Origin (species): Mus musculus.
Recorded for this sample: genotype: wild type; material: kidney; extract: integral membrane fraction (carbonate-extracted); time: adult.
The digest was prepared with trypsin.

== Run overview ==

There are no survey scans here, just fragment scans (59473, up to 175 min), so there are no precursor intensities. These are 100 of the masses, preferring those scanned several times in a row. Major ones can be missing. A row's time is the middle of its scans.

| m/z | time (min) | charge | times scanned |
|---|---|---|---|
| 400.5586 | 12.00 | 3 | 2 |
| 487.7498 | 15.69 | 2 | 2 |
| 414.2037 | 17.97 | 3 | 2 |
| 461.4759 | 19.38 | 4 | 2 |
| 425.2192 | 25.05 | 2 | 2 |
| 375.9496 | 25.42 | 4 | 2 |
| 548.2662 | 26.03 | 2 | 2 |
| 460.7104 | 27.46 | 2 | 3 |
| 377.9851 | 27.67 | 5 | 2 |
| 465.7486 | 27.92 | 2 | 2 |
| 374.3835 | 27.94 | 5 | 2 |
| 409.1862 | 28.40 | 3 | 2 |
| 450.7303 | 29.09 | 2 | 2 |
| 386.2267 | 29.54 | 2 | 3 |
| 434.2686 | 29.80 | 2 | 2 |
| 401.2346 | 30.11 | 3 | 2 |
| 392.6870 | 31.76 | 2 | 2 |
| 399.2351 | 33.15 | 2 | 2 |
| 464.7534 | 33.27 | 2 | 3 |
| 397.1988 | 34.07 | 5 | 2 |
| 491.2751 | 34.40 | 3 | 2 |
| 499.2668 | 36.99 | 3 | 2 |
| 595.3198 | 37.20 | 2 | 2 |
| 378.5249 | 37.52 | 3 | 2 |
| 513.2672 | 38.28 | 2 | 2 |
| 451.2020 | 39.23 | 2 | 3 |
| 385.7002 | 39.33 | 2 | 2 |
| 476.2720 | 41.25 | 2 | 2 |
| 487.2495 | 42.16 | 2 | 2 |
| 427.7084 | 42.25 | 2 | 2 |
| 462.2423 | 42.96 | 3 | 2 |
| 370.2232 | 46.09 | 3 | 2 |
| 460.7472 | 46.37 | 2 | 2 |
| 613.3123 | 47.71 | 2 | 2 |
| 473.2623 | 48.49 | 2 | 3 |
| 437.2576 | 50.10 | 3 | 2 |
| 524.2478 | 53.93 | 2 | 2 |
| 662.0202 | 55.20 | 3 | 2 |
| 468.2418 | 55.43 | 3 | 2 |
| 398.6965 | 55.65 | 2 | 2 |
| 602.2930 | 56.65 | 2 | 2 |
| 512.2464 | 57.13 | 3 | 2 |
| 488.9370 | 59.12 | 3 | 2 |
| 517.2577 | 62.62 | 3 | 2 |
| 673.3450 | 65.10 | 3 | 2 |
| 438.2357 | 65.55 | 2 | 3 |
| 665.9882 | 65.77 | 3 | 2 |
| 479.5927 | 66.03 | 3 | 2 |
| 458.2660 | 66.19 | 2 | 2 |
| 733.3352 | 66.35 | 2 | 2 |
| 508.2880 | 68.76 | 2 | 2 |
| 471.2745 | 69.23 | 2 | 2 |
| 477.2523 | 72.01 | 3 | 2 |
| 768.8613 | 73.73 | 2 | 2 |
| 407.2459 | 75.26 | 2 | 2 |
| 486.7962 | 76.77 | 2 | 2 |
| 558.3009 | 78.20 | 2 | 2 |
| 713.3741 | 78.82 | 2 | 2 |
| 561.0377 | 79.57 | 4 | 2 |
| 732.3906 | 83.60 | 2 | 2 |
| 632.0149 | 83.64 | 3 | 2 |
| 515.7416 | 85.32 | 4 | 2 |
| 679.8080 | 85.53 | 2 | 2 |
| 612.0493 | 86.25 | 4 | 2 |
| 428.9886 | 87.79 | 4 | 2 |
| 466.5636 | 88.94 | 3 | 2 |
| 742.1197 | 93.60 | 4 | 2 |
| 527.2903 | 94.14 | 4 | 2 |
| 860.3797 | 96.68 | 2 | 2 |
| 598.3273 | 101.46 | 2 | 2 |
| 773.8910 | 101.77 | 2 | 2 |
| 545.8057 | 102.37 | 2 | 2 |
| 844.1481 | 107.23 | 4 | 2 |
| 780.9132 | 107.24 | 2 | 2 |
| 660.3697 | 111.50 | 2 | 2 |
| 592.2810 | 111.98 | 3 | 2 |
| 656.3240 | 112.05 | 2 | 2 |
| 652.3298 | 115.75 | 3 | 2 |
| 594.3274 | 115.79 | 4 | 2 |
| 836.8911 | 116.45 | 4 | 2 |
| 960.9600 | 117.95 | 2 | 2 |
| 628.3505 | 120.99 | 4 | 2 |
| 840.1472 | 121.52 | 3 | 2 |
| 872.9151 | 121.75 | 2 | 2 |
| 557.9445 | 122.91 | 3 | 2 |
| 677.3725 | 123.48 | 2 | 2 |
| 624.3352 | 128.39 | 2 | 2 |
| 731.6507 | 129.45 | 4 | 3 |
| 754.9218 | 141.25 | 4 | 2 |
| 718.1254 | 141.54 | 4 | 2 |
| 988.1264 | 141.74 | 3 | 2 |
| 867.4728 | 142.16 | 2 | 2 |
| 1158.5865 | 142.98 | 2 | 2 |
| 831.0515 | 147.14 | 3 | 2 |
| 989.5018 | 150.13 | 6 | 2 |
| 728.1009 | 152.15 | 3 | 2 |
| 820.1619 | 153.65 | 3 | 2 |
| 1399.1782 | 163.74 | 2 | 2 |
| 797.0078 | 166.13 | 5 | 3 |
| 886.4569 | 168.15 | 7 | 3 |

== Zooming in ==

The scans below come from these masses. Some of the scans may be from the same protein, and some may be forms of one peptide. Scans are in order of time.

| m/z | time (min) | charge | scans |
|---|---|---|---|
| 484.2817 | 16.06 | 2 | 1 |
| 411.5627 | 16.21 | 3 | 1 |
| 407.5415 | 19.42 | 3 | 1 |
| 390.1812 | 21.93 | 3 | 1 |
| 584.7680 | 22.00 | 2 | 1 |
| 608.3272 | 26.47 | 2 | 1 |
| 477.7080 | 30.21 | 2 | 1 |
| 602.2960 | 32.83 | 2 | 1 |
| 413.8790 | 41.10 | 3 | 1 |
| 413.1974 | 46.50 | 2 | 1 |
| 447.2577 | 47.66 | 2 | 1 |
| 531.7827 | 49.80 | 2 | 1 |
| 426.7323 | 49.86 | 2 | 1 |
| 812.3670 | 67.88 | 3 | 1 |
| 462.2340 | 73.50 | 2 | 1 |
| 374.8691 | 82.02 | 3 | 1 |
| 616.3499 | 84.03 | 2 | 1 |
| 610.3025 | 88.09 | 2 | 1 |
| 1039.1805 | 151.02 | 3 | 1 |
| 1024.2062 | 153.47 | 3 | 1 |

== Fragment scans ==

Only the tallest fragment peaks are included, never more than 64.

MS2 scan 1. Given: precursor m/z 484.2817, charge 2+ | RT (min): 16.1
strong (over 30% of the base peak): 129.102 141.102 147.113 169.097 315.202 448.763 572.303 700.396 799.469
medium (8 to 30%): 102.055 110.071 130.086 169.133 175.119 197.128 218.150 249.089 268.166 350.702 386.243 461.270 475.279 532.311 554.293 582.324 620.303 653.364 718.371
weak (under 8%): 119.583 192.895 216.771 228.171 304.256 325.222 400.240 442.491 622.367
Annotation: 147.113 [y1 +K], 218.150 [y2 +A], 315.202 [y3 +P], 386.243 [y4 +A], 572.303 [y6 +GE], 700.396 [y7 +K], 350.702 [y7^2+], 799.469 [y8 +V], 400.240 [y8^2+], 448.763 [y9^2+ +P], 169.097 [b2 +AP], 268.166 [b3 +V], 582.324 [b6 +KGE], 653.364 [b7 +A], 129.102 [y1-H2O], 130.086 [y1-NH3], 554.293 [y6-H2O], 141.102 [a2], 475.279 [prec-H2O^2+], 169.133 [internal PV-CO], 197.128 [internal PV], 228.171 [internal VK], 325.222 [internal PVK], 102.055 [imm E]
Top candidate: APVKGEAPAK (prob. 0.99)
Source protein: Nucleotide sugar transporter SLC35D1 (Slc35d1, A2AKQ0)

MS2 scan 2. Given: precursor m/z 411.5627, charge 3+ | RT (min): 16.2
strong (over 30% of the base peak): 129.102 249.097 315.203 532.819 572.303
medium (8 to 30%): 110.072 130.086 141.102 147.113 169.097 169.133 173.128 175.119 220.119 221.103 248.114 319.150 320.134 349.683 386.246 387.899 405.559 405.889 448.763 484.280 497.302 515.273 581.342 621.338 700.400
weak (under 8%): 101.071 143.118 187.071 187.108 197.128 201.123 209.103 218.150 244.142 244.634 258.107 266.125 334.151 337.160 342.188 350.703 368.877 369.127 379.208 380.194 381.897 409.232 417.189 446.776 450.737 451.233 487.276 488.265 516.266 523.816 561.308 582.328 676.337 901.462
Against scan 1, this peptide measures about 265.12 Da heavier. Recurring here: that scan's y1, y2, y3, y6, y7, y7^2+ and y9^2+.
Annotation: 147.113 [y1 +K], 218.150 [y2 +A], 315.203 [y3 +P], 572.303 [y6 +GEA], 700.400 [y7 +K], 350.703 [y7^2+], 448.763 [y9^2+ +PV], 484.280 [y10^2+ +A], 368.877 [y11^3+ +H], 266.125 [b2 +QH], 337.160 [b3 +A], 129.102 [y1-H2O], 130.086 [y1-NH3], 201.123 [y2-NH3], 342.188 [y7-NH3^2+], 248.114 [b2-H2O], 249.097 [b2-NH3], 319.150 [b3-H2O], 320.134 [b3-NH3], 417.189 [b4-NH3], 450.737 [b9-H2O^2+], 451.233 [b9-NH3^2+], 101.071 [a1], 405.559 [prec-H2O^3+], 405.889 [prec-NH3^3+], 141.102 [internal AP-CO], 169.097 [internal AP], 169.133 [internal PV-CO], 187.071 [internal GE], 197.128 [internal PV], 209.103 [internal HA], 258.107 [internal GEA], 582.328 [internal PVKGEA], 110.072 [imm H]
Top candidate: QHAPVKGEAPAK (prob. 0.99)
Source protein: Nucleotide sugar transporter SLC35D1 (Slc35d1, A2AKQ0)

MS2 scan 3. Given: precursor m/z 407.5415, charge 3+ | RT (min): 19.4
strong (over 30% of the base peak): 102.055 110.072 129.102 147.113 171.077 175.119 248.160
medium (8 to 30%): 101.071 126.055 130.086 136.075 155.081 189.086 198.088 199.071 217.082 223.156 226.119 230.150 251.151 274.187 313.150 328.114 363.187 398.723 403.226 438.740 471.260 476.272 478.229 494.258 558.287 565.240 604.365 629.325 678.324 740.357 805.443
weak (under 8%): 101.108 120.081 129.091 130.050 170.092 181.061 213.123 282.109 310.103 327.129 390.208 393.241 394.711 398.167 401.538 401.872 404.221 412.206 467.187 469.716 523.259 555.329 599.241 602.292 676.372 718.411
Annotation: 147.113 [y1 +K], 248.160 [y2 +T], 363.187 [y3 +D], 476.272 [y4 +L], 604.365 [y5 +K], 718.411 [y6 +N], 805.443 [y7 +S], 403.226 [y7^2+], 438.740 [y8^2+ +A], 129.102 [y1-H2O], 130.086 [y1-NH3], 230.150 [y2-H2O], 394.711 [y7-NH3^2+], 494.258 [y9-H2O^2+], 198.088 [b2-H2O], 199.071 [b2-NH3], 327.129 [b3-H2O], 328.114 [b3-NH3], 398.167 [b4-H2O], 599.241 [b6-H2O], 478.229 [b9-H2O^2+], 101.071 [a1], 401.538 [prec-H2O^3+], 401.872 [prec-NH3^3+], 189.086 [internal SE-CO], 217.082 [internal SE], 101.108 [imm K], 102.055 [imm E]
Top candidate: QSEASNKLDTK (prob. 0.99)
Source protein: Nucleotide sugar transporter SLC35D1 (Slc35d1, A2AKQ0)

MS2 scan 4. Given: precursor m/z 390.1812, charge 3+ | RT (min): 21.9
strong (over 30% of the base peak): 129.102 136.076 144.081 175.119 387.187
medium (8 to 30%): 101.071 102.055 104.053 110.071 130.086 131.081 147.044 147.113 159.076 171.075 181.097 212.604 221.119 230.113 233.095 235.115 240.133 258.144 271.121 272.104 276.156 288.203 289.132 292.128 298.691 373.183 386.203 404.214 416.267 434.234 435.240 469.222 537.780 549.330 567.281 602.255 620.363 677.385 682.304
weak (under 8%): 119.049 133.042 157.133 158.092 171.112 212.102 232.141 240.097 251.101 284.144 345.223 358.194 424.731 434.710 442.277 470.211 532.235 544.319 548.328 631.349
Annotation: 147.113 [y1 +K], 276.156 [y2 +E], 404.214 [y3 +Q], 567.281 [y4 +Y], 284.144 [y4^2+], 682.304 [y5 +D], 289.132 [b2 +KC[+57.0215]], 602.255 [b5 +PTD], 129.102 [y1-H2O], 130.086 [y1-NH3], 258.144 [y2-H2O], 386.203 [y3-H2O], 387.187 [y3-NH3], 271.121 [b2-H2O], 272.104 [b2-NH3], 469.222 [b4-H2O], 470.211 [b4-NH3], 235.115 [b4-H2O^2+], 358.194 [a3], 101.071 [imm Q], 102.055 [imm E], 133.042 [imm C(cam)], 136.076 [imm Y]
Top candidate: KC[+57.0215]PTDYQEK (prob. 0.99)
Source protein: G-protein coupled receptor-associated protein LMBRD2 (Lmbrd2, Q8C561)

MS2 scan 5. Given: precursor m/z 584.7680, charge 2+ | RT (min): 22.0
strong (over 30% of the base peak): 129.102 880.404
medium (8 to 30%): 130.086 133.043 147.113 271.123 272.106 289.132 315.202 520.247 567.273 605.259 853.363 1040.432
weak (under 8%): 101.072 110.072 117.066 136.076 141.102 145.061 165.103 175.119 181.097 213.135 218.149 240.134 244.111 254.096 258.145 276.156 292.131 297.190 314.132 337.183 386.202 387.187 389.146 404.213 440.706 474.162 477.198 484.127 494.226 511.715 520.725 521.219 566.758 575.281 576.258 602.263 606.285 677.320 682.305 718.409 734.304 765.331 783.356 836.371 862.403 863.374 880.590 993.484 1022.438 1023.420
The same neutral mass as scan 4, at another charge and at about the same time. Recurring here: scan 4's b2, b5, y1, y2, y3, y4 and y5.
Annotation: 147.113 [y1 +K], 276.156 [y2 +E], 404.213 [y3 +Q], 567.273 [y4 +Y], 682.305 [y5 +D], 783.356 [y6 +T], 880.404 [y7 +P], 440.706 [y7^2+], 1040.432 [y8 +C[+57.0215]], 520.725 [y8^2+], 289.132 [b2 +KC[+57.0215]], 602.263 [b5 +PTD], 765.331 [b6 +Y], 1022.438 [b8 +QE], 511.715 [b8^2+], 129.102 [y1-H2O], 130.086 [y1-NH3], 258.145 [y2-H2O], 386.202 [y3-H2O], 387.187 [y3-NH3], 862.403 [y7-H2O], 863.374 [y7-NH3], 1023.420 [y8-NH3], 271.123 [b2-H2O], 272.106 [b2-NH3], 576.258 [prec-NH3^2+], 292.131 [internal YQ], 474.162 [internal C[+57.0215]PTD], 477.198 [internal PTDY], 605.259 [internal PTDYQ], 734.304 [internal PTDYQE], 101.072 [imm Q], 133.043 [imm C(cam)], 136.076 [imm Y]
Top candidate: KC[+57.0215]PTDYQEK (prob. 0.99)
Source protein: G-protein coupled receptor-associated protein LMBRD2 (Lmbrd2, Q8C561)

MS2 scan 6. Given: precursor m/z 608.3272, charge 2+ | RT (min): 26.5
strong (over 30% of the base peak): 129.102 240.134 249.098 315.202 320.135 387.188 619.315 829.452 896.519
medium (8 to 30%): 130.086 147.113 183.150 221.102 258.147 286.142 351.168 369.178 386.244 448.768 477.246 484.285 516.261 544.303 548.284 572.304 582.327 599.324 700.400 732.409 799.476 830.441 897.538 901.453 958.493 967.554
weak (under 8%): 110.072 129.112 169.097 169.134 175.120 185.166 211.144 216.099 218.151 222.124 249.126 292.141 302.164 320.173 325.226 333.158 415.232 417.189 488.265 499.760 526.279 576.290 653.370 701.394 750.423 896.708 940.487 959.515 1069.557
Compared with scan 2, the neutral mass is about 17.03 Da lighter. The peaks in common include scan 2's y1, y2, y3, y6, y7, y9^2+ and y10^2+. Shifted by that mass: that scan's b2 to 249.098, b3 to 320.135.
Annotation: 147.113 [y1 +K], 218.151 [y2 +A], 315.202 [y3 +P], 386.244 [y4 +A], 572.304 [y6 +GE], 700.400 [y7 +K], 799.476 [y8 +V], 896.519 [y9 +P], 448.768 [y9^2+], 967.554 [y10 +A], 484.285 [y10^2+], 249.098 [b2 +[-17.0265]-QH], 320.135 [b3 +A], 417.189 [b4 +P], 516.261 [b5 +V], 901.453 [b9], 499.760 [b10^2+ +P], 1069.557 [b11 +A], 129.102 [y1-H2O], 130.086 [y1-NH3], 544.303 [y11-NH3^2+], 526.279 [b11-H2O^2+], 221.102 [a2], 292.141 [a3], 488.265 [a5], 599.324 [prec-H2O^2+], 169.097 [internal AP], 240.134 [internal APA], 325.226 [internal PVK], 369.178 [internal EAPA], 582.327 [internal PVKGEA], 110.072 [imm H]
Top candidate: [-17.0265]-QHAPVKGEAPAK (prob. 0.99)
Source protein: Nucleotide sugar transporter SLC35D1 (Slc35d1, A2AKQ0)

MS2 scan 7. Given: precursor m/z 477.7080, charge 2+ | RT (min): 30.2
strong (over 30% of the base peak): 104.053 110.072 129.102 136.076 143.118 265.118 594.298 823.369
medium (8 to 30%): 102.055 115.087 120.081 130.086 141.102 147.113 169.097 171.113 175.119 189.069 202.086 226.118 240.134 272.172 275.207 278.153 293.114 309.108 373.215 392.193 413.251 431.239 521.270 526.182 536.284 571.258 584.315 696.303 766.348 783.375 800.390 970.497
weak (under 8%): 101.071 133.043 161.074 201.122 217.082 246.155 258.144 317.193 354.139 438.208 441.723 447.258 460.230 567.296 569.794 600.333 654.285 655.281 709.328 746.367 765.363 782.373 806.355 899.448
Annotation: 175.119 [y1 +R], 246.155 [y2 +A], 317.193 [y3 +A], 431.239 [y4 +N], 594.298 [y5 +Y], 709.328 [y6 +D], 766.348 [y7 +G], 823.369 [y8 +G], 189.069 [b2 +MG], 161.074 [a2], 104.053 [imm M], 136.076 [imm Y]
Top candidate: MGGDYNAAR (prob. 0.99)
Source protein: Ectonucleoside triphosphate diphosphohydrolase 4 (Entpd4, Q9DBT4)

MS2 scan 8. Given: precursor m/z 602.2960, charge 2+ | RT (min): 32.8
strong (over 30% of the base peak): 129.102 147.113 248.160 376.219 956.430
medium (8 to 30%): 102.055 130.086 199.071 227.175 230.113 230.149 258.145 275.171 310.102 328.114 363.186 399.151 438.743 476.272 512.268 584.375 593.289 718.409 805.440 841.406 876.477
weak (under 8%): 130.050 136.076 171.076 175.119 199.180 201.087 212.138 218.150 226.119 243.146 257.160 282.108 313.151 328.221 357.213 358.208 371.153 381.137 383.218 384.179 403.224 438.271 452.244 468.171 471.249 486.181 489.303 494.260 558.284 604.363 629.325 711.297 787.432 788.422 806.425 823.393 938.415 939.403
Relative to scan 3, this peptide measures about 17.03 Da lighter. The peaks in common include scan 3's y2, y3, y4, y5, y6, y7, y7^2+ and y8^2+.
Annotation: 147.113 [y1 +K], 248.160 [y2 +T], 363.186 [y3 +D], 476.272 [y4 +L], 604.363 [y5 +K], 718.409 [y6 +N], 805.440 [y7 +S], 403.224 [y7^2+], 876.477 [y8 +A], 438.743 [y8^2+], 199.071 [b2 +[-17.0265]-QS], 328.114 [b3 +E], 399.151 [b4 +A], 486.181 [b5 +S], 841.406 [b8 +NKL], 956.430 [b9 +D], 129.102 [y1-H2O], 130.086 [y1-NH3], 230.149 [y2-H2O], 787.432 [y7-H2O], 494.260 [y9-H2O^2+], 310.102 [b3-H2O], 381.137 [b4-H2O], 468.171 [b5-H2O], 711.297 [b7-NH3], 823.393 [b8-H2O], 938.415 [b9-H2O], 939.403 [b9-NH3], 171.076 [a2], 371.153 [a4], 593.289 [prec-H2O^2+], 201.087 [internal EA], 243.146 [internal NK], 357.213 [internal KLD], 102.055 [imm E]
Top candidate: [-17.0265]-QSEASNKLDTK (prob. 0.99)
Source protein: Nucleotide sugar transporter SLC35D1 (Slc35d1, A2AKQ0)

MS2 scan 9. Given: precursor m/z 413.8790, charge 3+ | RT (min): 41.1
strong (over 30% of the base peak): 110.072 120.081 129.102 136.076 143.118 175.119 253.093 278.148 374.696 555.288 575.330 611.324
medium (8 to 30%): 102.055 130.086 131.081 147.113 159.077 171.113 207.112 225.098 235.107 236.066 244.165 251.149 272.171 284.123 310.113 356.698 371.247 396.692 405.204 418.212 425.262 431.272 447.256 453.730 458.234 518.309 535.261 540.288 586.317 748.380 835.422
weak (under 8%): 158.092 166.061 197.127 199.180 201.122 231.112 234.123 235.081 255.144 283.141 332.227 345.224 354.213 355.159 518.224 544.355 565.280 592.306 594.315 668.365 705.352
Annotation: 175.119 [y1 +R], 425.262 [y3 +LH], 540.288 [y4 +D], 611.324 [y5 +A], 748.380 [y6 +H], 374.696 [y6^2+], 835.422 [y7 +S], 418.212 [y7^2+], 453.730 [y8^2+ +A], 535.261 [y9^2+ +Y], 171.113 [b2 +GL], 158.092 [y1-NH3], 143.118 [a2], 110.072 [imm H], 136.076 [imm Y]
Top candidate: GLYASHADLHR (prob. 0.99)
Source protein: Ectonucleoside triphosphate diphosphohydrolase 4 (Entpd4, Q9DBT4)

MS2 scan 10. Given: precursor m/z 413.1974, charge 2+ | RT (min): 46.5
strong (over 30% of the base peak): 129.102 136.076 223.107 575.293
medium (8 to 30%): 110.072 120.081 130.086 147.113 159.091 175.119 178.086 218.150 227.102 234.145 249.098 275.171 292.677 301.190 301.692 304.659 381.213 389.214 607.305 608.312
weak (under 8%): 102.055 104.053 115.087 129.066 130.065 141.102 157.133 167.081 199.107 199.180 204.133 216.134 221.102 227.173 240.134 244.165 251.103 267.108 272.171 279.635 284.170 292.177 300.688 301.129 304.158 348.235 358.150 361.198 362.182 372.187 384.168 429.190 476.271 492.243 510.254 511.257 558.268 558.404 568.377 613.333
Annotation: 147.113 [y1 +K], 218.150 [y2 +A], 275.171 [y3 +G], 389.214 [y4 +N], 575.293 [y5 +W], 251.103 [b2 +SY], 129.102 [y1-H2O], 130.086 [y1-NH3], 372.187 [y4-NH3], 558.268 [y5-NH3], 279.635 [y5-NH3^2+], 223.107 [a2], 129.066 [internal GA], 301.129 [internal WN], 358.150 [internal WNG], 429.190 [internal WNGA], 136.076 [imm Y], 159.091 [imm W]
Top candidate: SYWNGAK (prob. 0.99)
Source protein: G-protein coupled receptor-associated protein LMBRD2 (Lmbrd2, Q8C561)

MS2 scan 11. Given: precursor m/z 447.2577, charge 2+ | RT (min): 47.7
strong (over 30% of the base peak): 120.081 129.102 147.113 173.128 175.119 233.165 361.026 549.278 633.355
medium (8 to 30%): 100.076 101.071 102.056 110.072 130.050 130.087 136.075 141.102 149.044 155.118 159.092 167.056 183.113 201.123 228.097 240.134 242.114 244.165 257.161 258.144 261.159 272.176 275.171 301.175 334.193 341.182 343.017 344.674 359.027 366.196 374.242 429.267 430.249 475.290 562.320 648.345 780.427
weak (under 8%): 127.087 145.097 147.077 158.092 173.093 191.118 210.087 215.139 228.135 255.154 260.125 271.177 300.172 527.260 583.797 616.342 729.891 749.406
Annotation: 147.113 [y1 +K], 275.171 [y2 +Q], 374.242 [y3 +V], 475.290 [y4 +T], 562.320 [y5 +S], 633.355 [y6 +A], 780.427 [y7 +F], 261.159 [b2 +LF], 129.102 [y1-H2O], 130.087 [y1-NH3], 257.161 [y2-H2O], 258.144 [y2-NH3], 233.165 [a2], 242.114 [internal AST-H2O], 260.125 [internal AST], 101.071 [imm Q], 120.081 [imm F]
Top candidate: LFASTVQK (prob. 0.99)
Source protein: Ectonucleoside triphosphate diphosphohydrolase 4 (Entpd4, Q9DBT4)

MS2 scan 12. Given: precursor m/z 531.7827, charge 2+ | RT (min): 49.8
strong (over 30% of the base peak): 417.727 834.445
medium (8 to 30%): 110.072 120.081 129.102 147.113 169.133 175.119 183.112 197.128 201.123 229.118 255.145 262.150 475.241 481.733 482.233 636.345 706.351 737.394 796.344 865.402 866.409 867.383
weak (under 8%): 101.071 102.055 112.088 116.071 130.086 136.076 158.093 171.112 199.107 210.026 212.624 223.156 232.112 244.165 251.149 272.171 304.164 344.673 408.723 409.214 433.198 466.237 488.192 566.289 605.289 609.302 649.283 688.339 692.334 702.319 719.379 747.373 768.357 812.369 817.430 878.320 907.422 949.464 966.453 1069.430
Annotation: 147.113 [y1 +K], 636.345 [y5], 737.394 [y6 +T], 834.445 [y7 +P], 417.727 [y7^2+], 475.241 [y8^2+ +D], 229.118 [b2 +LD], 129.102 [y1-H2O], 130.086 [y1-NH3], 719.379 [y6-H2O], 408.723 [y7-H2O^2+], 201.123 [a2], 171.112 [internal PT-CO], 199.107 [internal PT], 688.339 [internal PTGRFE], 102.055 [imm E], 112.088 [imm R-NH3], 120.081 [imm F]
Top candidate: LDPTGRFEK (prob. 0.90)
Source protein: 2,4-dienoyl-CoA reductase [(3E)-enoyl-CoA-producing], mitochondrial (Decr1, Q9CQ62)

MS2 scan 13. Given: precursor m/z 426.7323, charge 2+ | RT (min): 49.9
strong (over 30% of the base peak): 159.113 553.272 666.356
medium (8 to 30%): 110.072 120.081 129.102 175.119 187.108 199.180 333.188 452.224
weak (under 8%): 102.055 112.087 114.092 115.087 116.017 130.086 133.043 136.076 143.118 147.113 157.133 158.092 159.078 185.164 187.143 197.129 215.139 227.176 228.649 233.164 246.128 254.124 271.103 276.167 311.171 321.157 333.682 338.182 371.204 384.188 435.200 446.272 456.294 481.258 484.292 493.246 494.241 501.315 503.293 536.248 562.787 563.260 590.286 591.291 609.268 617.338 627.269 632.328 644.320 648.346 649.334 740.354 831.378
Annotation: 175.119 [y1 +R], 338.182 [y2 +Y], 452.224 [y3 +N], 553.272 [y4 +T], 666.356 [y5 +L], 333.682 [y5^2+], 187.108 [b2 +SV], 158.092 [y1-NH3], 321.157 [y2-NH3], 435.200 [y3-NH3], 536.248 [y4-NH3], 648.346 [y5-H2O], 649.334 [y5-NH3], 159.113 [a2], 187.143 [internal LT-CO], 197.129 [internal LT-H2O], 215.139 [internal LT], 112.087 [imm R-NH3], 136.076 [imm Y]
Top candidate: SVLTNYR (prob. 0.99)
Source protein: Nucleotide sugar transporter SLC35D1 (Slc35d1, A2AKQ0)
Looks chimeric with: VRDLC[+57.0215]EGIGTR [z=3] - 276.167 [y2], 333.188 [y3], 371.204 [b3], 446.272 [y4], 503.293 [y5], 644.320 [b5]

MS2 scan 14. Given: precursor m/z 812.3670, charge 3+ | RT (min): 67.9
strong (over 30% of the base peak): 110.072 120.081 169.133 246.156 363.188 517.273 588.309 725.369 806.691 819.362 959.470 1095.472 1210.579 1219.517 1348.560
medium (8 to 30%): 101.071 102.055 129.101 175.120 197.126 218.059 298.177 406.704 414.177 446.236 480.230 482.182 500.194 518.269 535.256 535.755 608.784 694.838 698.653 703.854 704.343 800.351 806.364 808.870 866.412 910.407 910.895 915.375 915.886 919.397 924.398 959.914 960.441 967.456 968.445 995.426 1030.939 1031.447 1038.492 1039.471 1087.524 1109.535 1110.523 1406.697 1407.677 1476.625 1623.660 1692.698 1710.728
Annotation: 175.120 [y1 +R], 246.156 [y2 +A], 446.236 [y4 +AE], 517.273 [y5 +A], 588.309 [y6 +A], 725.369 [y7 +H], 363.188 [y7^2+], 406.704 [y8^2+ +S], 959.470 [y9 +F], 480.230 [y9^2+], 1087.524 [y10 +Q], 608.784 [y11^2+ +E], 808.870 [y15^2+], 968.445 [y17^2+ +YR], 500.194 [b5], 819.362 [b7 +YR], 1219.517 [b11], 1348.560 [b12 +E], 1476.625 [b13 +Q], 1710.728 [b15 +FS], 924.398 [b16^2+ +H], 959.914 [b17^2+ +A], 995.426 [b18^2+ +A], 1030.939 [b19^2+ +A], 1095.472 [b20^2+ +E], 535.256 [y10-H2O^2+], 535.755 [y10-NH3^2+], 800.351 [y15-NH3^2+], 1038.492 [y19-H2O^2+], 482.182 [b5-H2O], 1692.698 [b15-H2O], 915.375 [b16-H2O^2+], 915.886 [b16-NH3^2+], 806.364 [prec-H2O^3+], 806.691 [prec-NH3^3+], 518.269 [internal TYRP], 101.071 [imm Q], 102.055 [imm E], 110.072 [imm H], 120.081 [imm F], 1031.447 [b19^2+ M+1]
Top candidate: [-17.0265]-QTEGTYRPSSEEQFSHAAAEAR (prob. 0.99)
Source protein: Isoform 2 of Protein crumbs homolog 3 (Crb3, Q8QZT4-2)

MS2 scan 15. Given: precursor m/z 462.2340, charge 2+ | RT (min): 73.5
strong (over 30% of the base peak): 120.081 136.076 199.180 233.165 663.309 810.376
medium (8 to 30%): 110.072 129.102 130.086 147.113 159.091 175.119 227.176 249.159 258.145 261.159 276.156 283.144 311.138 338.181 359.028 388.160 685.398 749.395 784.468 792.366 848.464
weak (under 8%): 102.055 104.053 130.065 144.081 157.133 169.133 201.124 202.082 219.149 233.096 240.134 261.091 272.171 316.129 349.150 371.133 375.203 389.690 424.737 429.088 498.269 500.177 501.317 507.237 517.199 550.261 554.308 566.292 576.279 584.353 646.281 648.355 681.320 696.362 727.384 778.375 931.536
Annotation: 147.113 [y1 +K], 276.156 [y2 +E], 576.279 [y4 +NW], 663.309 [y5 +S], 810.376 [y6 +F], 261.159 [b2 +LF], 129.102 [y1-H2O], 130.086 [y1-NH3], 258.145 [y2-H2O], 646.281 [y5-NH3], 792.366 [y6-H2O], 233.165 [a2], 202.082 [internal SN], 316.129 [internal WE], 349.150 [internal FSN], 388.160 [internal SNW], 102.055 [imm E], 120.081 [imm F], 159.091 [imm W]
Top candidate: LFSNWEK (prob. 0.90)

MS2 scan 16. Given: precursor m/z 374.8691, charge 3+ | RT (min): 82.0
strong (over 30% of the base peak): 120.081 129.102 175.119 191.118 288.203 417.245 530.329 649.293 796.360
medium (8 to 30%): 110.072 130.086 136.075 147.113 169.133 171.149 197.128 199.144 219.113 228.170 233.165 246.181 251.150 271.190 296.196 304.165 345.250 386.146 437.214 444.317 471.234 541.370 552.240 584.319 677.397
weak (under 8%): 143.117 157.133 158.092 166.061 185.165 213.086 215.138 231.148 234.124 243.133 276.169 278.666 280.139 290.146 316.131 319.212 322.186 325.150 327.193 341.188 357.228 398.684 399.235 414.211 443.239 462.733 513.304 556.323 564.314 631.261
Annotation: 175.119 [y1 +R], 290.146 [y2 +D], 437.214 [y3 +F], 219.113 [y3^2+], 552.240 [y4 +D], 649.293 [y5 +P], 325.150 [y5^2+], 796.360 [y6 +F], 398.684 [y6^2+], 462.733 [y7^2+ +K], 199.144 [b2 +VV], 158.092 [y1-NH3], 171.149 [a2], 120.081 [imm F]
Top candidate: VVKFPDFDR (prob. 0.99)
Source protein: Nucleotide sugar transporter SLC35D1 (Slc35d1, A2AKQ0)
Looks chimeric with: LHYGLPVVVK [z=3] - 147.113 [y1], 246.181 [y2], 251.150 [b2], 345.250 [y3], 414.211 [b3], 444.317 [y4], 471.234 [b4], 541.370 [y5], 584.319 [b5]

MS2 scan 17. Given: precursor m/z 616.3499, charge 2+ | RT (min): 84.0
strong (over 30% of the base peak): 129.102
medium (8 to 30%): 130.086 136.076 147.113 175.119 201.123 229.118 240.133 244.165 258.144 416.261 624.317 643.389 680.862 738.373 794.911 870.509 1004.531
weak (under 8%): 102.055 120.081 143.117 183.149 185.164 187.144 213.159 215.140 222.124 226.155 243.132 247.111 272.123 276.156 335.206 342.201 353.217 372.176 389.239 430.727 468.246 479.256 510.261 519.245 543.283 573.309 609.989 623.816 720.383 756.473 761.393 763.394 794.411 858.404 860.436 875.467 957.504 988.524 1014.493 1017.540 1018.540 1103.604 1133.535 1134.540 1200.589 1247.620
Annotation: 147.113 [y1 +K], 244.165 [y2 +P], 1004.531 [y8], 1103.604 [y9 +V], 875.467 [b7], 988.524 [b8 +L], 129.102 [y1-H2O], 130.086 [y1-NH3], 226.155 [y2-H2O], 102.055 [imm E], 120.081 [imm F]
Top candidate: KVEFIEELPK (prob. 0.99)
Source protein: Acyl-coenzyme A synthetase ACSM3, mitochondrial (Acsm3, Q3UNX5)

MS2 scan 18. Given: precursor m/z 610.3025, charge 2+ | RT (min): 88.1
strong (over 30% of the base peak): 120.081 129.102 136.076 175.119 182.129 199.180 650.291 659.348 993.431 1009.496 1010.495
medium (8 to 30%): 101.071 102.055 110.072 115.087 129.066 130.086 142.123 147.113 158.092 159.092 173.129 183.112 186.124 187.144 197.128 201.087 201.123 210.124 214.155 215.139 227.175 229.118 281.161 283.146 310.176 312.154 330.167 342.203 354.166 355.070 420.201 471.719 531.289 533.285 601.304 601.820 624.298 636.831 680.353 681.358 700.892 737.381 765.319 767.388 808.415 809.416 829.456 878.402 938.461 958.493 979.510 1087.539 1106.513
Annotation: 175.119 [y1 +R], 650.291 [y5], 765.319 [y6 +D], 878.402 [y7 +L], 993.431 [y8 +D], 1106.513 [y9 +I], 227.175 [b2 +LI], 342.203 [b3 +D], 158.092 [y1-NH3], 199.180 [a2]
Top candidate: LIDLDSC[+57.0215]IDR (prob. 0.99)
Source protein: Bis(5'-adenosyl)-triphosphatase enpp4 (Enpp4, Q8BTJ4)

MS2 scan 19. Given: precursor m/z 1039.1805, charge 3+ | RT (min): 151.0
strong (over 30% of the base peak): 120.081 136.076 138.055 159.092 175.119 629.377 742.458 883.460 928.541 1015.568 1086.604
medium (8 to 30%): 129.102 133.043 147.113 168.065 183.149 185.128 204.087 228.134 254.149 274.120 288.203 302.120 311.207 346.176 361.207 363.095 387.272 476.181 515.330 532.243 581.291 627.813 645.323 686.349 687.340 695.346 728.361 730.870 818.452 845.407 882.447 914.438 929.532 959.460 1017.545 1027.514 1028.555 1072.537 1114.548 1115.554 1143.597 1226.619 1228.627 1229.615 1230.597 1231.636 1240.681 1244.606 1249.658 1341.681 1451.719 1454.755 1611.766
Annotation: 175.119 [y1 +R], 288.203 [y2 +I], 387.272 [y3 +V], 515.330 [y5 +GA], 629.377 [y6 +N], 742.458 [y7 +I], 928.541 [y8 +W], 1015.568 [y9 +S], 1086.604 [y10 +A], 1249.658 [y11 +Y], 1451.719 [y13 +SD], 1611.766 [y14 +C[+57.0215]], 532.243 [b5], 845.407 [b8 +ELA], 959.460 [b9 +N], 1072.537 [b10 +L], 1244.606 [b12 +AT], 254.149 [b3-H2O], 1226.619 [b12-H2O], 185.128 [internal LA], 228.134 [internal NL], 274.120 [internal LC[+57.0215]], 363.095 [internal C[+57.0215]SD], 476.181 [internal LC[+57.0215]SD], 120.081 [imm F], 133.043 [imm C(cam)], 136.076 [imm Y], 159.092 [imm W]
Top candidate: LGTMEELANLATFLC[+57.0215]SDYASWINGAVIR (prob. 0.98)
Source protein: 2,4-dienoyl-CoA reductase [(3E)-enoyl-CoA-producing], mitochondrial (Decr1, Q9CQ62)

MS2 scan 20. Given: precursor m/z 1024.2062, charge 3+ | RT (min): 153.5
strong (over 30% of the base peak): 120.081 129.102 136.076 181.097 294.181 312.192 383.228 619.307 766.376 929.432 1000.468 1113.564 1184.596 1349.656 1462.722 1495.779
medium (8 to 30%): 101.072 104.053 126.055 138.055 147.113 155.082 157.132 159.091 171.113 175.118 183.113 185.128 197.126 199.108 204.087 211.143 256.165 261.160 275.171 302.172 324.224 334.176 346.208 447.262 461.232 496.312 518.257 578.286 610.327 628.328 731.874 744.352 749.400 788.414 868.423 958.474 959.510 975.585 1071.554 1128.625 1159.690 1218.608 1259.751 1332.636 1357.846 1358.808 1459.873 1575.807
Annotation: 147.113 [y1 +K], 275.171 [y2 +Q], 346.208 [y3 +A], 461.232 [y4 +D], 518.257 [y5 +G], 619.307 [y6 +T], 766.376 [y7 +F], 929.432 [y8 +Y], 1000.468 [y9 +A], 1113.564 [y10 +I], 1184.596 [y11 +A], 1495.779 [y14 +PTL], 334.176 [b3 +YGL], 447.262 [b4 +L], 610.327 [b5 +Y], 958.474 [b8 +YNA], 1071.554 [b9 +L], 1218.608 [b10 +F], 1349.656 [b11 +M], 1462.722 [b12 +I], 1575.807 [b13 +L], 129.102 [y1-H2O], 1332.636 [b11-NH3], 157.132 [internal AL-CO], 171.113 [internal GL], 181.097 [internal PT-H2O], 185.128 [internal AL], 199.108 [internal PT], 211.143 [internal LP], 256.165 [internal AIA], 261.160 [internal LF], 294.181 [internal LPT-H2O], 312.192 [internal LPT], 383.228 [internal PTLA], 496.312 [internal PTLAI], 101.072 [imm Q], 104.053 [imm M], 120.081 [imm F], 136.076 [imm Y]
Top candidate: YGLLYYNALFMILPTLAIAYFTGDAQK (prob. 0.99)
Source protein: Nucleotide sugar transporter SLC35D1 (Slc35d1, A2AKQ0)

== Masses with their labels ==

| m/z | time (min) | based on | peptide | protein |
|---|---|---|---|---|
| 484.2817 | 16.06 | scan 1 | APVKGEAPAK | Slc35d1 |
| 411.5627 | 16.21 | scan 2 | QHAPVKGEAPAK | Slc35d1 |
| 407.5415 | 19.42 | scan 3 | QSEASNKLDTK | Slc35d1 |
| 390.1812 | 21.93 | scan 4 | KC[+57.0215]PTDYQEK | Lmbrd2 |
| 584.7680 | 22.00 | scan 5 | KC[+57.0215]PTDYQEK | Lmbrd2 |
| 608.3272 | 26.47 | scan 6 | [-17.0265]-QHAPVKGEAPAK | Slc35d1 |
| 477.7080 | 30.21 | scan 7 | MGGDYNAAR | Entpd4 |
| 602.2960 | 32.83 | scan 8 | [-17.0265]-QSEASNKLDTK | Slc35d1 |
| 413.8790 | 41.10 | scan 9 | GLYASHADLHR | Entpd4 |
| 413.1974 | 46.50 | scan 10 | SYWNGAK | Lmbrd2 |
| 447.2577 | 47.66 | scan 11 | LFASTVQK | Entpd4 |
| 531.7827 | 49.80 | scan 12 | LDPTGRFEK | Decr1 |
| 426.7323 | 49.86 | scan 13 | SVLTNYR | Slc35d1 |
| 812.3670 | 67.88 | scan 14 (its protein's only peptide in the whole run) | [-17.0265]-QTEGTYRPSSEEQFSHAAAEAR | Crb3 (rests on one peptide) |
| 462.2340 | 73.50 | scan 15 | LFSNWEK | - |
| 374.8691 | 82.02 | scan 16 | VVKFPDFDR | Slc35d1 |
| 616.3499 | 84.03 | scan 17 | KVEFIEELPK | Acsm3 |
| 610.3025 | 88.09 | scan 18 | LIDLDSC[+57.0215]IDR | Enpp4 |
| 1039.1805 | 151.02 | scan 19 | LGTMEELANLATFLC[+57.0215]SDYASWINGAVIR | Decr1 |
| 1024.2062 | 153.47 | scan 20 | YGLLYYNALFMILPTLAIAYFTGDAQK | Slc35d1 |

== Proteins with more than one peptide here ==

- Scans 1, 2, 3, 6, 8, 13, 16 and 20: 6 peptides of Nucleotide sugar transporter SLC35D1 (Slc35d1, A2AKQ0). These scans cover residues 8-19, 62-68, 95-103, 217-243 and 340-350 of its 355 residues.
- Scans 4, 5 and 10: 2 peptides of G-protein coupled receptor-associated protein LMBRD2 (Lmbrd2, Q8C561). These scans cover residues 212-218 and 274-282 of its 694 residues.
- Scans 7, 9 and 11: 3 peptides of Ectonucleoside triphosphate diphosphohydrolase 4 (Entpd4, Q9DBT4). These scans cover residues 341-348, 444-452 and 475-485 of its 613 residues.
- Scans 12 and 19: 2 peptides of 2,4-dienoyl-CoA reductase [(3E)-enoyl-CoA-producing], mitochondrial (Decr1, Q9CQ62). These scans cover residues 252-260 and 271-298 of its 335 residues.